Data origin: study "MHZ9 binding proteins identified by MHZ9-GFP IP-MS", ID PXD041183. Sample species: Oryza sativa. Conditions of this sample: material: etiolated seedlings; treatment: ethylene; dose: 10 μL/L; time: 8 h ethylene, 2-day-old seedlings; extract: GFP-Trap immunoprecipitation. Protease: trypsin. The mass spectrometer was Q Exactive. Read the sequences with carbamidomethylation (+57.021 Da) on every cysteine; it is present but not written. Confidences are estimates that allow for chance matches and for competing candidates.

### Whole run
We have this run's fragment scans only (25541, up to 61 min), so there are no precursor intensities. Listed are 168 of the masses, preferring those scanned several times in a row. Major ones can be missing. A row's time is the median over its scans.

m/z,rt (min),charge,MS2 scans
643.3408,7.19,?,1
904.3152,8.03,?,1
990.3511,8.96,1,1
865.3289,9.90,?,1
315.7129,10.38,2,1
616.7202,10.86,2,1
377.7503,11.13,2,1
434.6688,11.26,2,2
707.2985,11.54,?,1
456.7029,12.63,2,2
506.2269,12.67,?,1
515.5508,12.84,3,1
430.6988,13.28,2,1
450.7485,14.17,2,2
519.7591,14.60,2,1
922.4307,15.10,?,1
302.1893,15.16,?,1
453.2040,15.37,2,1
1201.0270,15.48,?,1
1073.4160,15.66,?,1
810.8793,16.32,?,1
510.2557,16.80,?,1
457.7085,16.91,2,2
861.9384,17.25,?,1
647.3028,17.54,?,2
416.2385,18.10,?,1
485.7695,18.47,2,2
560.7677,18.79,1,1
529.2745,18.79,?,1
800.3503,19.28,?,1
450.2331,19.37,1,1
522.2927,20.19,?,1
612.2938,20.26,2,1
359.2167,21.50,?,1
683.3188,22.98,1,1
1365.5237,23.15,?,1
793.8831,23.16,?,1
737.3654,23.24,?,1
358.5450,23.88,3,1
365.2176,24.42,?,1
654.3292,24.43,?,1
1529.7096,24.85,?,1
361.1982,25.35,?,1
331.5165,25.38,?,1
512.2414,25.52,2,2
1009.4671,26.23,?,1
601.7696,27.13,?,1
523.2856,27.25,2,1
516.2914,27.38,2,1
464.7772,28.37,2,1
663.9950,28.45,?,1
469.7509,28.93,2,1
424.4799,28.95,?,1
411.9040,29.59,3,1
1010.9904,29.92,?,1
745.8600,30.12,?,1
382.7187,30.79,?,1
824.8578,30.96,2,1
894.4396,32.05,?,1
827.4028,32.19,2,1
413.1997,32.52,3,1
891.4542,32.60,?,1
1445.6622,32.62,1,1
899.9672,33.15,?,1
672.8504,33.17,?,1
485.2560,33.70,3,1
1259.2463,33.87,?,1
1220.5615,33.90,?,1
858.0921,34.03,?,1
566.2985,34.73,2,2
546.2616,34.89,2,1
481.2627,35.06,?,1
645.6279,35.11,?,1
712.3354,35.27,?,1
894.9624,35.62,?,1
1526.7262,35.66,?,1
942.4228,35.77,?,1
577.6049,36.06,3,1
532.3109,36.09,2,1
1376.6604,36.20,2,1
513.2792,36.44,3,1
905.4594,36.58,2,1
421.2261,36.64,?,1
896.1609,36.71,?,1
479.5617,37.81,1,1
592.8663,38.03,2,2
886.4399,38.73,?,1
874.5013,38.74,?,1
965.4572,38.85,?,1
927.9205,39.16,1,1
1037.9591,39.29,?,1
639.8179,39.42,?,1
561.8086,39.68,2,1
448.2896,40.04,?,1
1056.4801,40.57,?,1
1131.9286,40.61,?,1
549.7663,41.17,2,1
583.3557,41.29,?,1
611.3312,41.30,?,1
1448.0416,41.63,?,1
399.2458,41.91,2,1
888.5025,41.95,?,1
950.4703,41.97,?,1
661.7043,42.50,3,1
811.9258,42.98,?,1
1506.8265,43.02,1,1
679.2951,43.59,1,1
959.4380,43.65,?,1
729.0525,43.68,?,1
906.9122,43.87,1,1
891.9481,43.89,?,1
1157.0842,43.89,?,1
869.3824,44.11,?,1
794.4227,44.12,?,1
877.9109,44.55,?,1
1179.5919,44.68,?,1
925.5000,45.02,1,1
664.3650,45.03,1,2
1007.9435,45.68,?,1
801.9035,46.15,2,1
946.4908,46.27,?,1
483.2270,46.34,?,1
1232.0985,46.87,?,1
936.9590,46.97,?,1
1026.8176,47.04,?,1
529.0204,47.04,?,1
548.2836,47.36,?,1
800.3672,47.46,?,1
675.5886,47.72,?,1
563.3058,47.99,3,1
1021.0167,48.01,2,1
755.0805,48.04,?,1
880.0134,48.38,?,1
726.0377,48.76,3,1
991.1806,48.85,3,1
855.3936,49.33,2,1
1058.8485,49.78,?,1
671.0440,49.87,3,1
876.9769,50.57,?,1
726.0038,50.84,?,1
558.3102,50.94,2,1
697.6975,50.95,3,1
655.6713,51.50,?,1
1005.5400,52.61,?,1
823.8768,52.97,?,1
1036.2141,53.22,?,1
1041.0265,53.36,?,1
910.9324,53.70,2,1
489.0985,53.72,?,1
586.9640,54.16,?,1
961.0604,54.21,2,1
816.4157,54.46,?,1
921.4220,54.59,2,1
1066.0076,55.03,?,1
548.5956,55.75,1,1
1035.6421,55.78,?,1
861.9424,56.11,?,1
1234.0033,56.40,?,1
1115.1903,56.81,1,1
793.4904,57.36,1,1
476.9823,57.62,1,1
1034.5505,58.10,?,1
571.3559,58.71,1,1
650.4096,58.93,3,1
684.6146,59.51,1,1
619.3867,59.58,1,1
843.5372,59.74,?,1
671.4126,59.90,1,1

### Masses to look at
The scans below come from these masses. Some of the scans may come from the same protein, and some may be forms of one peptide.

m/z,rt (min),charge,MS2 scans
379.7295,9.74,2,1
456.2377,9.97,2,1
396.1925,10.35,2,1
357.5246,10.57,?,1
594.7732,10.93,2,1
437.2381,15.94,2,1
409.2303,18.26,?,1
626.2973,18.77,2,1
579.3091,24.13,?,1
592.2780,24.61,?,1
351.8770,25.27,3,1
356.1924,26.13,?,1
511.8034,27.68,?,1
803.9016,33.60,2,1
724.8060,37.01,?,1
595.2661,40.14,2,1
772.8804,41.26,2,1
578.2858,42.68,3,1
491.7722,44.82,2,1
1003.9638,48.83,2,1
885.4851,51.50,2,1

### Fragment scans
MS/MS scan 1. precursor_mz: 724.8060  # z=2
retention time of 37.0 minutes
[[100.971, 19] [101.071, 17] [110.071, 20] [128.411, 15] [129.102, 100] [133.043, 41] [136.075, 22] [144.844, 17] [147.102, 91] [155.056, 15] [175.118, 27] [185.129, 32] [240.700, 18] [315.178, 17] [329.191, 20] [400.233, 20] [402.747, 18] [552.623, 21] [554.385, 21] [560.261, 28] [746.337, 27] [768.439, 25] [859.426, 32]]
Assignments: 101.071 a2; 133.043 C(cam) immonium; 175.118 y1; 329.191 y3; 400.233 y4; 560.261 y5; 746.337 y6; 859.426 y7
Top candidate: GACDDALWCAPGR 0.99

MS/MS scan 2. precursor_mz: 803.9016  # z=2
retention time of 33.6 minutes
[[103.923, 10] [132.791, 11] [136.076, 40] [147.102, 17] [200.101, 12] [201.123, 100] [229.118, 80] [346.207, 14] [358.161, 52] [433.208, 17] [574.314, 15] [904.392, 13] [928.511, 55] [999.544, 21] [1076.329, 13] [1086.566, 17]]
Assignments: 136.076 Y immonium; 200.101 int. AQ; 201.123 a2; 229.118 b2; 346.207 y3; 358.161 b3; 574.314 y5; 928.511 y9; 999.544 y10; 1086.566 y11
Top candidate: DLEYSAGPTVEVAQK 0.99

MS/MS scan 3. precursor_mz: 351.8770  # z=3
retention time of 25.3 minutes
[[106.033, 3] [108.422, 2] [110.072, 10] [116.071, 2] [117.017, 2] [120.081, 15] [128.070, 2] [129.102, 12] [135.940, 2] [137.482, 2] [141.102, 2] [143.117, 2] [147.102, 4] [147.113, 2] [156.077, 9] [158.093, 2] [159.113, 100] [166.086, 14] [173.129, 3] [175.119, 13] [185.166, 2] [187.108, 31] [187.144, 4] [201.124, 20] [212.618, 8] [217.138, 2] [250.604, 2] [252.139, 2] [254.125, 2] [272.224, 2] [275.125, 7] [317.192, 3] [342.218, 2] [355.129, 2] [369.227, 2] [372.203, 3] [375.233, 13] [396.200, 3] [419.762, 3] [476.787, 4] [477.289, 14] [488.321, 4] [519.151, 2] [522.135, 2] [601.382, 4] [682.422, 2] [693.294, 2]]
Assignments: 158.093 y1-NH3; 175.119 y1; 372.203 b3; 375.233 y3; 419.762 y7++; 476.787 y8++; 488.321 y4; 682.422 y6
Top candidate: TNRPPLSLR 0.90

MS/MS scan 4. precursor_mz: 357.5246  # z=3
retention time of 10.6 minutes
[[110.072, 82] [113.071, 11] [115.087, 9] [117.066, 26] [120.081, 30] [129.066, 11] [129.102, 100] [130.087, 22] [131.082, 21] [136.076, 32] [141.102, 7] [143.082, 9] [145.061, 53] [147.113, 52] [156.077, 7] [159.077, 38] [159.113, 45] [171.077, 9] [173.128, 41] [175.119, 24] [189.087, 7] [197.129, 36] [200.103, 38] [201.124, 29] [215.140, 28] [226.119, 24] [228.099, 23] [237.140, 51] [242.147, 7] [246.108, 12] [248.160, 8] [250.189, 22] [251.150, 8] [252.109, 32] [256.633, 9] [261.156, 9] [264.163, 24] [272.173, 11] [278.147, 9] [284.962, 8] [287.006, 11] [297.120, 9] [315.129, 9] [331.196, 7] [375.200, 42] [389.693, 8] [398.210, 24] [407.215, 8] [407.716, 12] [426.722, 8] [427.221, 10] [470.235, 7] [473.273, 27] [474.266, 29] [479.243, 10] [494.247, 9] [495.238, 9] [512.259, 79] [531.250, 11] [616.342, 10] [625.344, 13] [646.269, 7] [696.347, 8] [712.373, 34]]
Assignments: 110.072 H immonium; 129.102 y1-H2O; 130.087 y1-NH3; 131.082 y2++; 147.113 y1; 173.128 a2; 201.124 b2; 228.099 int. SGT-H2O; 246.108 int. SGT; 256.633 y4++; 261.156 y2; 375.200 y3; 398.210 y7-H2O++; 407.215 y7++; 426.722 y8-H2O++; 470.235 y9-H2O++; 479.243 y9++; 494.247 y4-H2O; 495.238 y4-NH3; 512.259 y4; 625.344 y5; 712.373 y6
Top candidate: ISGTSIHNNK 0.99

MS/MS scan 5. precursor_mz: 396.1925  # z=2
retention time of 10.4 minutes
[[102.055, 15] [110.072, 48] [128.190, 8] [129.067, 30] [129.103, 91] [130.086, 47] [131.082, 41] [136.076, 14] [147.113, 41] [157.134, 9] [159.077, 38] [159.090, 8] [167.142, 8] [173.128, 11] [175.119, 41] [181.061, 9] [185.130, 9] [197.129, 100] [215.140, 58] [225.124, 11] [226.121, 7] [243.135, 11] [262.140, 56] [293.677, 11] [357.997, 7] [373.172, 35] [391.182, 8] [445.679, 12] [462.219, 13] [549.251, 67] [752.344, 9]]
Assignments: 102.055 a1; 129.103 y1-H2O; 130.086 y1-NH3; 131.082 int. SA-CO; 147.113 y1; 159.077 int. SA; 215.140 a2; 225.124 b2-H2O; 243.135 b2; 262.140 y2; 373.172 y3-H2O; 391.182 y3; 462.219 y4; 549.251 y5
Top candidate: ELSAEDK 0.95

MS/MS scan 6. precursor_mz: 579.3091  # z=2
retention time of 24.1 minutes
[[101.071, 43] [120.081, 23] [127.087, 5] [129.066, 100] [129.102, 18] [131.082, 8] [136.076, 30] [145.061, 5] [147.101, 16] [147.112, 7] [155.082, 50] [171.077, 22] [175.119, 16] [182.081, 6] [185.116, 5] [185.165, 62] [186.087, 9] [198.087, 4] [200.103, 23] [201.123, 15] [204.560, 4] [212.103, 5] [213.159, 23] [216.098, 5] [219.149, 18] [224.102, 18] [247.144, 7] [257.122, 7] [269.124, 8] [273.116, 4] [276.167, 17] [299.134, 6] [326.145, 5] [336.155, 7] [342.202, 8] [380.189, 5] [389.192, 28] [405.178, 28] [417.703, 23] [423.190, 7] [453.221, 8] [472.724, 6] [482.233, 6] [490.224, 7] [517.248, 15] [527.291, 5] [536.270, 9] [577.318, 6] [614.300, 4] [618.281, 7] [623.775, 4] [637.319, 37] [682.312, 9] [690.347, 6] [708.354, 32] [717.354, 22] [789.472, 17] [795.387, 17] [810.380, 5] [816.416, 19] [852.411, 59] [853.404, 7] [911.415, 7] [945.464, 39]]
Assignments: 101.071 Q immonium; 175.119 y1; 185.165 a2; 213.159 b2; 342.202 b3; 490.224 y4; 618.281 y5; 717.354 y6; 816.416 y7; 945.464 y8
Top candidate: IVEVVQGEER 0.99

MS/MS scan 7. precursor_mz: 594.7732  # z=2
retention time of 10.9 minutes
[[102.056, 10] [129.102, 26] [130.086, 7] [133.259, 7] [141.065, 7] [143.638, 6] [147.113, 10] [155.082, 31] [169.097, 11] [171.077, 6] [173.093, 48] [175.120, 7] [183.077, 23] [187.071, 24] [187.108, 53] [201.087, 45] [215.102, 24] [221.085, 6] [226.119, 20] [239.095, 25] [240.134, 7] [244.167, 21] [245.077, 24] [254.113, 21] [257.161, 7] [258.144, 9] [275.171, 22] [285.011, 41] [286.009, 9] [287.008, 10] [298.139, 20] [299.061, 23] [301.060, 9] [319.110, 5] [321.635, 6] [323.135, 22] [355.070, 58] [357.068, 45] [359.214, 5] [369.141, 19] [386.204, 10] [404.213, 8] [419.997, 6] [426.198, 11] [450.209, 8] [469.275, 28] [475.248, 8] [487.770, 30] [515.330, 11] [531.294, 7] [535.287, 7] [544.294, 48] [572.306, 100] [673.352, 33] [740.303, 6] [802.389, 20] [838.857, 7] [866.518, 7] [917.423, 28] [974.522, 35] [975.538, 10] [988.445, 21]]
Assignments: 102.056 a1; 129.102 y1-H2O; 130.086 y1-NH3; 147.113 y1; 173.093 a2; 183.077 b2-H2O; 201.087 b2; 254.113 b3-H2O; 257.161 y2-H2O; 258.144 y2-NH3; 275.171 y2; 298.139 int. PAE; 369.141 b4-H2O; 386.204 y3-H2O; 404.213 y3; 426.198 int. PAEQ; 450.209 y8-H2O++; 475.248 y4; 572.306 y5; 673.352 y6; 802.389 y7; 917.423 y8; 988.445 y9
Top candidate: EAADETPAEQK 0.99

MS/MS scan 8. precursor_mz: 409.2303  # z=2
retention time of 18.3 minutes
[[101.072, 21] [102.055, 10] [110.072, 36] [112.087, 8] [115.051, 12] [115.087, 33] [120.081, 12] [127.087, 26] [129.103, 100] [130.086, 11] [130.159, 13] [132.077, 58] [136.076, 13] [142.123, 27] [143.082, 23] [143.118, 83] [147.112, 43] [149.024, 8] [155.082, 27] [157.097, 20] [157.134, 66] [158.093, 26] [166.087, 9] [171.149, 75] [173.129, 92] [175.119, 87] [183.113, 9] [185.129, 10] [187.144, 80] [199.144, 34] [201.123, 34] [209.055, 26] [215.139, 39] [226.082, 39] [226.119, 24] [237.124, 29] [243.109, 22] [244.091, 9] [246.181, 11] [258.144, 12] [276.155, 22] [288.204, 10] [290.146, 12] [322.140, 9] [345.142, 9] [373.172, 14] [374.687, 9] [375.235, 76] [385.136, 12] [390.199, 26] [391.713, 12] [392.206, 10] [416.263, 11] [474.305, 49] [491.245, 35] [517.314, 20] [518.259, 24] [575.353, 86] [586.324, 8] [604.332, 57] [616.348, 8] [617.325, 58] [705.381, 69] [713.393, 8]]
Assignments: 101.072 Q immonium; 112.087 R-NH3 immonium; 158.093 y1-NH3; 175.119 y1; 226.082 b2-NH3; 243.109 b2; 288.204 y2; 375.235 y3; 474.305 y4; 575.353 y5
Top candidate: NQTVSLR 0.90

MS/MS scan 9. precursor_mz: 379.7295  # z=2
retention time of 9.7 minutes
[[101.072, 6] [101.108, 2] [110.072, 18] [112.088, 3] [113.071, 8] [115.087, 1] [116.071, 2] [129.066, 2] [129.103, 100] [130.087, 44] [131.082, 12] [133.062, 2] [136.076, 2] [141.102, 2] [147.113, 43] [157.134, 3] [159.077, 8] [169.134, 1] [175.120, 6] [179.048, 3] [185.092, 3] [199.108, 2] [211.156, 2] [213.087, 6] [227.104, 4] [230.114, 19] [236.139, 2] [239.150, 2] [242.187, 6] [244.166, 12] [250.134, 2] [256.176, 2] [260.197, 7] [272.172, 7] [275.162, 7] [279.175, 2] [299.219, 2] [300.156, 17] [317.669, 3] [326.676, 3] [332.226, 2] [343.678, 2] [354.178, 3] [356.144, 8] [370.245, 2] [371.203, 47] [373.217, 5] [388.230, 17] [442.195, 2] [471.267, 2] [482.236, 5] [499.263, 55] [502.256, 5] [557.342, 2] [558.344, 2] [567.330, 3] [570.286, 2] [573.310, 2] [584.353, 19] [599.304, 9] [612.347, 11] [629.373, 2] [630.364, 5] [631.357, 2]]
Assignments: 101.108 a1; 129.103 y1-H2O; 130.087 y1-NH3; 147.113 y1; 239.150 b3-H2O; 242.187 y2-H2O; 250.134 b6++; 260.197 y2; 354.178 b4-NH3; 370.245 y4-H2O; 371.203 b4; 471.267 a6; 482.236 b6-NH3; 499.263 b6; 584.353 a7; 612.347 b7
Top candidate: KGANAGIK 0.90

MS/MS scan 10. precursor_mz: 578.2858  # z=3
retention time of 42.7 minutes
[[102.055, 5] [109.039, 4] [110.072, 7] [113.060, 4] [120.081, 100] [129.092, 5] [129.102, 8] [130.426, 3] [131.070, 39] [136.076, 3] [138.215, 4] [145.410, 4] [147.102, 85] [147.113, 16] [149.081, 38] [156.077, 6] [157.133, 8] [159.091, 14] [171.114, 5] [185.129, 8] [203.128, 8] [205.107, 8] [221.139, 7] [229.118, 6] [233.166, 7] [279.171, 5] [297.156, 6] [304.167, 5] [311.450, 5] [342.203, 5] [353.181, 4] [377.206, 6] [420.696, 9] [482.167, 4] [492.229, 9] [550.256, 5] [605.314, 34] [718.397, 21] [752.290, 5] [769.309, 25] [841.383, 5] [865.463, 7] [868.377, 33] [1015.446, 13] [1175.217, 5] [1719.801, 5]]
Assignments: 102.055 E immonium; 110.072 H immonium; 120.081 F immonium; 129.102 y1-H2O; 147.113 y1; 229.118 int. LD; 342.203 int. ILD; 377.206 y3; 492.229 y4; 605.314 y5; 718.397 y6; 752.290 b7-NH3; 769.309 b7; 865.463 y7; 868.377 b8; 1015.446 b9
Top candidate: SSLNHDDVFILDTEK 0.99

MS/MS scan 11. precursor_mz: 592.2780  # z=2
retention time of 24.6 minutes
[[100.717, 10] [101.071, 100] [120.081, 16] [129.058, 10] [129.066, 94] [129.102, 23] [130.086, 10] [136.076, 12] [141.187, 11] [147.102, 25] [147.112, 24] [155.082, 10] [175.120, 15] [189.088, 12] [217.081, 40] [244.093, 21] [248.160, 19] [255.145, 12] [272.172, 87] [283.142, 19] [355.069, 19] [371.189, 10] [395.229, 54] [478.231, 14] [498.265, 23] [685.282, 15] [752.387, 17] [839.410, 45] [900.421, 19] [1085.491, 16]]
Assignments: 101.071 a2; 120.081 F immonium; 129.066 b2; 129.102 y1-H2O; 130.086 y1-NH3; 147.112 y1; 189.088 int. TS; 217.081 int. DT; 244.093 b3; 248.160 y2; 395.229 y3; 752.387 y6; 839.410 y7
Top candidate: GADTSEEVFTK 0.98

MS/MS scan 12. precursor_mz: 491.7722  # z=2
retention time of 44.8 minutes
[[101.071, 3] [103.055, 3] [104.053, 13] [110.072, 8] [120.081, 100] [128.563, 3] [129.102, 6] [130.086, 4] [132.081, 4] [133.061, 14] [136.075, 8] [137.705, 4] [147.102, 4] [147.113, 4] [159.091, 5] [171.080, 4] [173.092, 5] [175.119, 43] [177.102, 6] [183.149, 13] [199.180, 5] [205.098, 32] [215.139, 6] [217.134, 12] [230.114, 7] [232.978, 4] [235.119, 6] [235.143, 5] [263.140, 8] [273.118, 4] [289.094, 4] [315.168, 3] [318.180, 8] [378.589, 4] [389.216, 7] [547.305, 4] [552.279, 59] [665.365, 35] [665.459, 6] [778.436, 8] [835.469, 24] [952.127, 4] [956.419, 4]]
Assignments: 120.081 F immonium; 136.075 Y immonium; 175.119 y1; 177.102 a2; 205.098 b2; 235.143 int. YV-CO; 263.140 int. YV; 273.118 y2-NH3; 318.180 b3; 389.216 y3; 552.279 y4; 665.365 y5; 835.469 y7
Top candidate: FGLIYVDR 0.99

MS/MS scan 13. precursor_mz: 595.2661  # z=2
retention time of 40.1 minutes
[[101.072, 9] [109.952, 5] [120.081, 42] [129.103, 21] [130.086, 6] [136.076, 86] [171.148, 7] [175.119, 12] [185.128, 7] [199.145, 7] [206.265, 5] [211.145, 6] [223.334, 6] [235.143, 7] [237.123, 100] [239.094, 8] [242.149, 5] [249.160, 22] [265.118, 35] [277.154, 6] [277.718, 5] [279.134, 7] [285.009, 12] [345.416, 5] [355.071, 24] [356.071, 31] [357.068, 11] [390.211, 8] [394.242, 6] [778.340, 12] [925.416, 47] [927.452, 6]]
Assignments: 120.081 F immonium; 136.076 Y immonium; 175.119 y1; 237.123 a2; 265.118 b2; 390.211 y3; 925.416 y7
Top candidate: TYFSWDNTR 0.55; else other 0.45

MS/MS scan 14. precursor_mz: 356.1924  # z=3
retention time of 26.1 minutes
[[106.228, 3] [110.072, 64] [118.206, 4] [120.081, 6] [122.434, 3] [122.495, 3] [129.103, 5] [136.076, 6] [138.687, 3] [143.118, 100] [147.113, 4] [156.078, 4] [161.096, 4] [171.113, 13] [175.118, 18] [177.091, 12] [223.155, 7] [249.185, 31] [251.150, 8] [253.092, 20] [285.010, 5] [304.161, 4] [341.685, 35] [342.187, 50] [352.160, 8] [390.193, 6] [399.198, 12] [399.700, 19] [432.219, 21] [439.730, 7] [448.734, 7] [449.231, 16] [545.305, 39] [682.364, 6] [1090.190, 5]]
Assignments: 110.072 H immonium; 143.118 a2; 171.113 b2; 175.118 y1; 223.155 int. HL-CO; 251.150 int. HL; 253.092 int. DH; 304.161 y2; 341.685 y5++; 352.160 int. VDH; 390.193 y6-H2O++; 399.198 y6++; 432.219 y3; 439.730 y7-H2O++; 448.734 y7++; 545.305 y4; 682.364 y5
Top candidate: GLVDHLQER 0.99

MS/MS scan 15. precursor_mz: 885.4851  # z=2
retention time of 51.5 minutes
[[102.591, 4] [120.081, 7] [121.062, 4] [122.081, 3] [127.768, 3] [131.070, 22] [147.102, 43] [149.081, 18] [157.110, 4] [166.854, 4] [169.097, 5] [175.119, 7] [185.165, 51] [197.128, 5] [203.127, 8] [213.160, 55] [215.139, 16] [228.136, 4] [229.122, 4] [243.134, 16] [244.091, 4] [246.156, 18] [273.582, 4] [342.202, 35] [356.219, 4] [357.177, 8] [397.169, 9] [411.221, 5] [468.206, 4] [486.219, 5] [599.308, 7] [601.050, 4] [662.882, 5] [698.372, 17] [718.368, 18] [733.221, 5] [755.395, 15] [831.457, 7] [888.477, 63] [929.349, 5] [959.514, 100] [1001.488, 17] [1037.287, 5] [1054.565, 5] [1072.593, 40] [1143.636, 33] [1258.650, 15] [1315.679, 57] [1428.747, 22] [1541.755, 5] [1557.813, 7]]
Assignments: 175.119 y1; 185.165 a2; 197.128 int. LT-H2O; 213.160 b2; 215.139 int. LT; 243.134 int. LE; 244.091 int. GDA; 246.156 y2; 342.202 b3; 356.219 int. LEL; 357.177 int. LGDA; 599.308 y5-H2O; 698.372 b7; 718.368 y6; 831.457 y7; 888.477 y8; 959.514 y9; 1072.593 y10; 1143.636 y11; 1258.650 y12; 1315.679 y13; 1557.813 y15
Top candidate: VLELGDAIAGLTLEEAR 0.99

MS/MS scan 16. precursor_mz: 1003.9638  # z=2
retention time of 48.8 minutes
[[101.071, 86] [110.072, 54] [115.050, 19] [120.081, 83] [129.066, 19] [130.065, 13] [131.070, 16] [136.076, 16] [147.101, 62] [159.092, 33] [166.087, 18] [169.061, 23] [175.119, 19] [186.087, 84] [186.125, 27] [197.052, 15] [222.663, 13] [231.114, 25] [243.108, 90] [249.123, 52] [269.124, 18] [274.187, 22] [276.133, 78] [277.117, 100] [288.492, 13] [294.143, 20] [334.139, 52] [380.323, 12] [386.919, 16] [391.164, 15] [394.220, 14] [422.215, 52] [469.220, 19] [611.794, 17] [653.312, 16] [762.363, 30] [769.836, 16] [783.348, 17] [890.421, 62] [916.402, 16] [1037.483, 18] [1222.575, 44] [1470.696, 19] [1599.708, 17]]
Assignments: 101.071 Q immonium; 110.072 H immonium; 115.050 int. GG; 120.081 F immonium; 159.092 W immonium; 166.087 y1; 186.087 int. GQ; 186.125 a2; 231.114 int. TF-H2O; 243.108 int. GGQ; 249.123 int. TF; 276.133 y2-H2O; 277.117 y2-NH3; 294.143 y2; 334.139 y3-NH3; 391.164 y4-NH3; 394.220 a4; 422.215 b4; 469.220 int. PGWQ; 611.794 b11++; 653.312 b12-H2O++; 762.363 b7; 890.421 b8; 1037.483 b9; 1222.575 b11; 1470.696 b13; 1599.708 b14
Top candidate: NVAHPGWQFGQTFEGGQF 0.99

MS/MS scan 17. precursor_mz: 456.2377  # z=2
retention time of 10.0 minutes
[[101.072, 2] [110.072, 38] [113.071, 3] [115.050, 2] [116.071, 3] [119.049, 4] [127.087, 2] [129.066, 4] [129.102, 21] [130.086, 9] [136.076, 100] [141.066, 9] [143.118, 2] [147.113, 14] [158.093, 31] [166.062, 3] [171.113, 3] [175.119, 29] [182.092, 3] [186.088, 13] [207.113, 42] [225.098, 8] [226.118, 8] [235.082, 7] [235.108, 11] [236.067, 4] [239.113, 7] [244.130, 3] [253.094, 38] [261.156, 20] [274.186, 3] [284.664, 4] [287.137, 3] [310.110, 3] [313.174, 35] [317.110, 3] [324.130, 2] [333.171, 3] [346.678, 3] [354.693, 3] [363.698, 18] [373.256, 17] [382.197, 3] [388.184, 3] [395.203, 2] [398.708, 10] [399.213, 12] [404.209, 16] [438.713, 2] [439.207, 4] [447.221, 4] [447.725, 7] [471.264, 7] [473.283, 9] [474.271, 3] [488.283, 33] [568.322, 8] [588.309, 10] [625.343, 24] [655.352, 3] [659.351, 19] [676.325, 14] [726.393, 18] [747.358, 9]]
Assignments: 110.072 H immonium; 158.093 a2; 175.119 y1; 186.088 b2; 274.186 y2; 287.137 b3; 313.174 y5++; 354.693 y6-H2O++; 363.698 y6++; 373.256 y3; 399.213 y7++; 447.725 precursor-NH3++; 488.283 y4; 625.343 y5; 726.393 y6
Top candidate: NATHDVVR 0.99

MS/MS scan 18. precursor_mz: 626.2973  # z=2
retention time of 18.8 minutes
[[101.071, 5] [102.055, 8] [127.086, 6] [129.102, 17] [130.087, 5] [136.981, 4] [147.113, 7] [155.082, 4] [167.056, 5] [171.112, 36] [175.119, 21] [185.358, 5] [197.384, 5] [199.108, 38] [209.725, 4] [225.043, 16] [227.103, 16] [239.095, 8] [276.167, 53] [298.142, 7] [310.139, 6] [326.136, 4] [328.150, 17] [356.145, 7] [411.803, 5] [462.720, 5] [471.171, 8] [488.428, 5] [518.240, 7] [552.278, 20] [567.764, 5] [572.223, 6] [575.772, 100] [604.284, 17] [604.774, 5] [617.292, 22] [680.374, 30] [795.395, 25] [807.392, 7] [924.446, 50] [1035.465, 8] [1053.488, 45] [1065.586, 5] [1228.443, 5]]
Assignments: 102.055 E immonium; 171.112 a2; 175.119 y1; 199.108 b2; 227.103 int. PE; 276.167 y2; 310.139 b3-H2O; 328.150 b3; 356.145 int. PEE; 462.720 y7++; 471.171 int. PEED; 518.240 y8-H2O++; 552.278 y4; 572.223 b5; 575.772 y9++; 617.292 precursor-H2O++; 680.374 y5; 795.395 y6; 924.446 y7; 1035.465 y8-H2O; 1053.488 y8
Top candidate: TPEEDKFETR 0.99

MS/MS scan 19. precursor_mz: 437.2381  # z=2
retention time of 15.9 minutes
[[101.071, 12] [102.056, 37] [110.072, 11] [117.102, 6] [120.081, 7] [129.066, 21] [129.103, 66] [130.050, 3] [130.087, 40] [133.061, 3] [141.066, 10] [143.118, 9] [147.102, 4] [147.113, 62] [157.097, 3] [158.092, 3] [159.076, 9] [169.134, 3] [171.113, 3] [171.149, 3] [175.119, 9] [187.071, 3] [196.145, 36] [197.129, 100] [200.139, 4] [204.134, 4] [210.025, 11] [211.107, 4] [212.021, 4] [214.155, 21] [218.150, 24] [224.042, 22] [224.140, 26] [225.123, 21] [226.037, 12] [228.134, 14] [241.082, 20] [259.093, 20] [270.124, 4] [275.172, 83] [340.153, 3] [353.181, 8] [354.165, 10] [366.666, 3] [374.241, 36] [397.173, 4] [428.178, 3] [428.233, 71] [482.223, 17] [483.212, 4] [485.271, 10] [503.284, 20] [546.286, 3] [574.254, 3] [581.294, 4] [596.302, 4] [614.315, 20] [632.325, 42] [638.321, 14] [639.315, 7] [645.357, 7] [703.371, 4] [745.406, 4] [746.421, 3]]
Assignments: 101.071 a1; 102.056 E immonium; 129.066 int. GA; 129.103 y1-H2O; 130.087 y1-NH3; 147.113 y1; 157.097 int. VG; 200.139 y2-H2O; 214.155 a2; 218.150 y2; 224.140 b2-H2O; 225.123 b2-NH3; 228.134 int. VGA; 241.082 int. EE-H2O; 259.093 int. EE; 275.172 y3; 353.181 b3-H2O; 354.165 b3-NH3; 374.241 y4; 428.233 precursor-H2O++; 482.223 b4-H2O; 483.212 b4-NH3; 485.271 y5-H2O; 503.284 y5; 581.294 b5-H2O; 614.315 y6-H2O; 632.325 y6; 638.321 b6-H2O; 745.406 y7
Top candidate: QLEEVGAK 0.99

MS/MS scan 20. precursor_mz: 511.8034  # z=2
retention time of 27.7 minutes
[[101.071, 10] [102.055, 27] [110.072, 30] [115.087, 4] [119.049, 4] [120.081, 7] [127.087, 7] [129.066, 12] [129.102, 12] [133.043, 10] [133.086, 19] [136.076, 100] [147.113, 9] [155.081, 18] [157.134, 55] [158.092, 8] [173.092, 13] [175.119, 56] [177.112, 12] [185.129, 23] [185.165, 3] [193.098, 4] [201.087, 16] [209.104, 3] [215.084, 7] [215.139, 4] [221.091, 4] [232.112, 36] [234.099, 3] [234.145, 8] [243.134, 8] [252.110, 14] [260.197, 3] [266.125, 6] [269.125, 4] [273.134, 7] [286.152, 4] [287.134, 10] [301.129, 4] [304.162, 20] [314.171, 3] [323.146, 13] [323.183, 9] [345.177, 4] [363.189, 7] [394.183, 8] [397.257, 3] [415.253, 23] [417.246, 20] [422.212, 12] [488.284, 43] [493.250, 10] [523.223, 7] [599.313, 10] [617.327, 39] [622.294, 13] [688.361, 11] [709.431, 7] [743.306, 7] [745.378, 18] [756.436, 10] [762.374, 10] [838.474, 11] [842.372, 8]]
Assignments: 101.071 Q immonium; 102.055 E immonium; 110.072 H immonium; 129.102 y1-H2O; 147.113 y1; 157.134 a2; 185.129 b2; 260.197 y2; 314.171 b3; 397.257 y3; 709.431 y6; 838.474 y7
Top candidate: ALEAIQHLK 0.95
Likely also present: VGGHAAEYGAEALER [z=3] - 175.119 y1; 304.162 y2; 417.246 y3; 422.212 b5; 488.284 y4; 493.250 b6; 617.327 y5; 622.294 b7; 688.361 y6; 745.378 y7

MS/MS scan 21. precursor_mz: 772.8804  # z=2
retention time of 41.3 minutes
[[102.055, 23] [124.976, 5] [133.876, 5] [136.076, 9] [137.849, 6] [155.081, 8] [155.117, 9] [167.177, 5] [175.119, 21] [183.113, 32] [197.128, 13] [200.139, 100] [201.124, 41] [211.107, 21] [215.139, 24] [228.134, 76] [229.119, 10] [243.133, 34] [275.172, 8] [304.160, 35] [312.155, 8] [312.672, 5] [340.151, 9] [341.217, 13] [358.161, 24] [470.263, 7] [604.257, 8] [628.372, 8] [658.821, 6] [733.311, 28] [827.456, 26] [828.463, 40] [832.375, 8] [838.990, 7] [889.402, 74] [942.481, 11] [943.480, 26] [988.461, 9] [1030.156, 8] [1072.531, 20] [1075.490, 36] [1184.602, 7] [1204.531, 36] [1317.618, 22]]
Assignments: 102.055 E immonium; 175.119 y1; 200.139 a2; 201.124 int. VE-CO; 211.107 b2-NH3; 215.139 int. LE-CO; 228.134 b2; 229.119 int. VE; 243.133 int. LE; 304.160 y2; 341.217 b3; 470.263 b4; 604.257 y5; 733.311 y6; 832.375 y7; 889.402 y8; 988.461 y9; 1075.490 y10; 1204.531 y11; 1317.618 y12
Top candidate: NILESVGVEANDER 0.99

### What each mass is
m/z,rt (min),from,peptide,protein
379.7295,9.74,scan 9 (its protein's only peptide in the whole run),KGANAGIK,C2H2-type domain-containing protein (Q6YU06) (rests on one peptide)
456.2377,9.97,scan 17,NATHDVVR,VLN2
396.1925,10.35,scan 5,ELSAEDK,NAP1;2
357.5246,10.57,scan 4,ISGTSIHNNK,VLN2
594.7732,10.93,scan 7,EAADETPAEQK,NAP1;2
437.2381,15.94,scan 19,QLEEVGAK,RPL12-2
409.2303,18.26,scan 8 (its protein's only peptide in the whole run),NQTVSLR,Ribosomal protein L15 (B9FNL6) (rests on one peptide)
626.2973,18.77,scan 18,TPEEDKFETR,VLN2
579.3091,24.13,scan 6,IVEVVQGEER,LKHA4
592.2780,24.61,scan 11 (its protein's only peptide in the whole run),GADTSEEVFTK,Os01g0796400 protein (A0A0P0V988) (rests on one peptide)
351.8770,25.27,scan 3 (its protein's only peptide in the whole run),TNRPPLSLR,Os05g0155100 protein (Q5WMY3) (rests on one peptide)
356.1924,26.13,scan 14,GLVDHLQER,RPL12-2
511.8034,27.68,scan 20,ALEAIQHLK,VLN2
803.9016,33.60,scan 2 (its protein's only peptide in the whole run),DLEYSAGPTVEVAQK,RPL18 (rests on one peptide)
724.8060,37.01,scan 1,GACDDALWCAPGR,LKHA4
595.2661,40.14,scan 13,TYFSWDNTR (uncertain),"VLN2, if the peptide is right"
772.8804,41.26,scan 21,NILESVGVEANDER,Uncharacterized protein (B9FPV2)
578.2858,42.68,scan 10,SSLNHDDVFILDTEK,VLN2
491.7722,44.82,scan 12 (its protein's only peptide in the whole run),FGLIYVDR,BGLU30 (or a close relative) (rests on one peptide)
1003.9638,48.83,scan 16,NVAHPGWQFGQTFEGGQF,EXPA4
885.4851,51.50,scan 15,VLELGDAIAGLTLEEAR,RPL12-2

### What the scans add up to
- Scans 1 and 6: 2 peptides of Leucine aminopeptidase (LKHA4, Q84TA3). These scans cover residues 182-194 and 338-347 of its 611 residues.
- Scans 4, 10, 17, 18 and 20: 5 peptides of Villin-2 (VLN2, Q10L71). These scans cover residues 132-141, 161-175, 193-201, 528-537 and 617-624 of its 966 residues. Scan 13 may belong here too.
- Scans 5 and 7: 2 peptides of Nucleosome assembly protein 1;2 (NAP1;2, Q53WK4). These scans cover residues 22-28 and 116-126 of its 364 residues.
- Scans 14, 15 and 19: 3 peptides of Large ribosomal subunit protein bL12c (RPL12-2, O22386). These scans cover residues 57-82 and 174-181 of its 185 residues.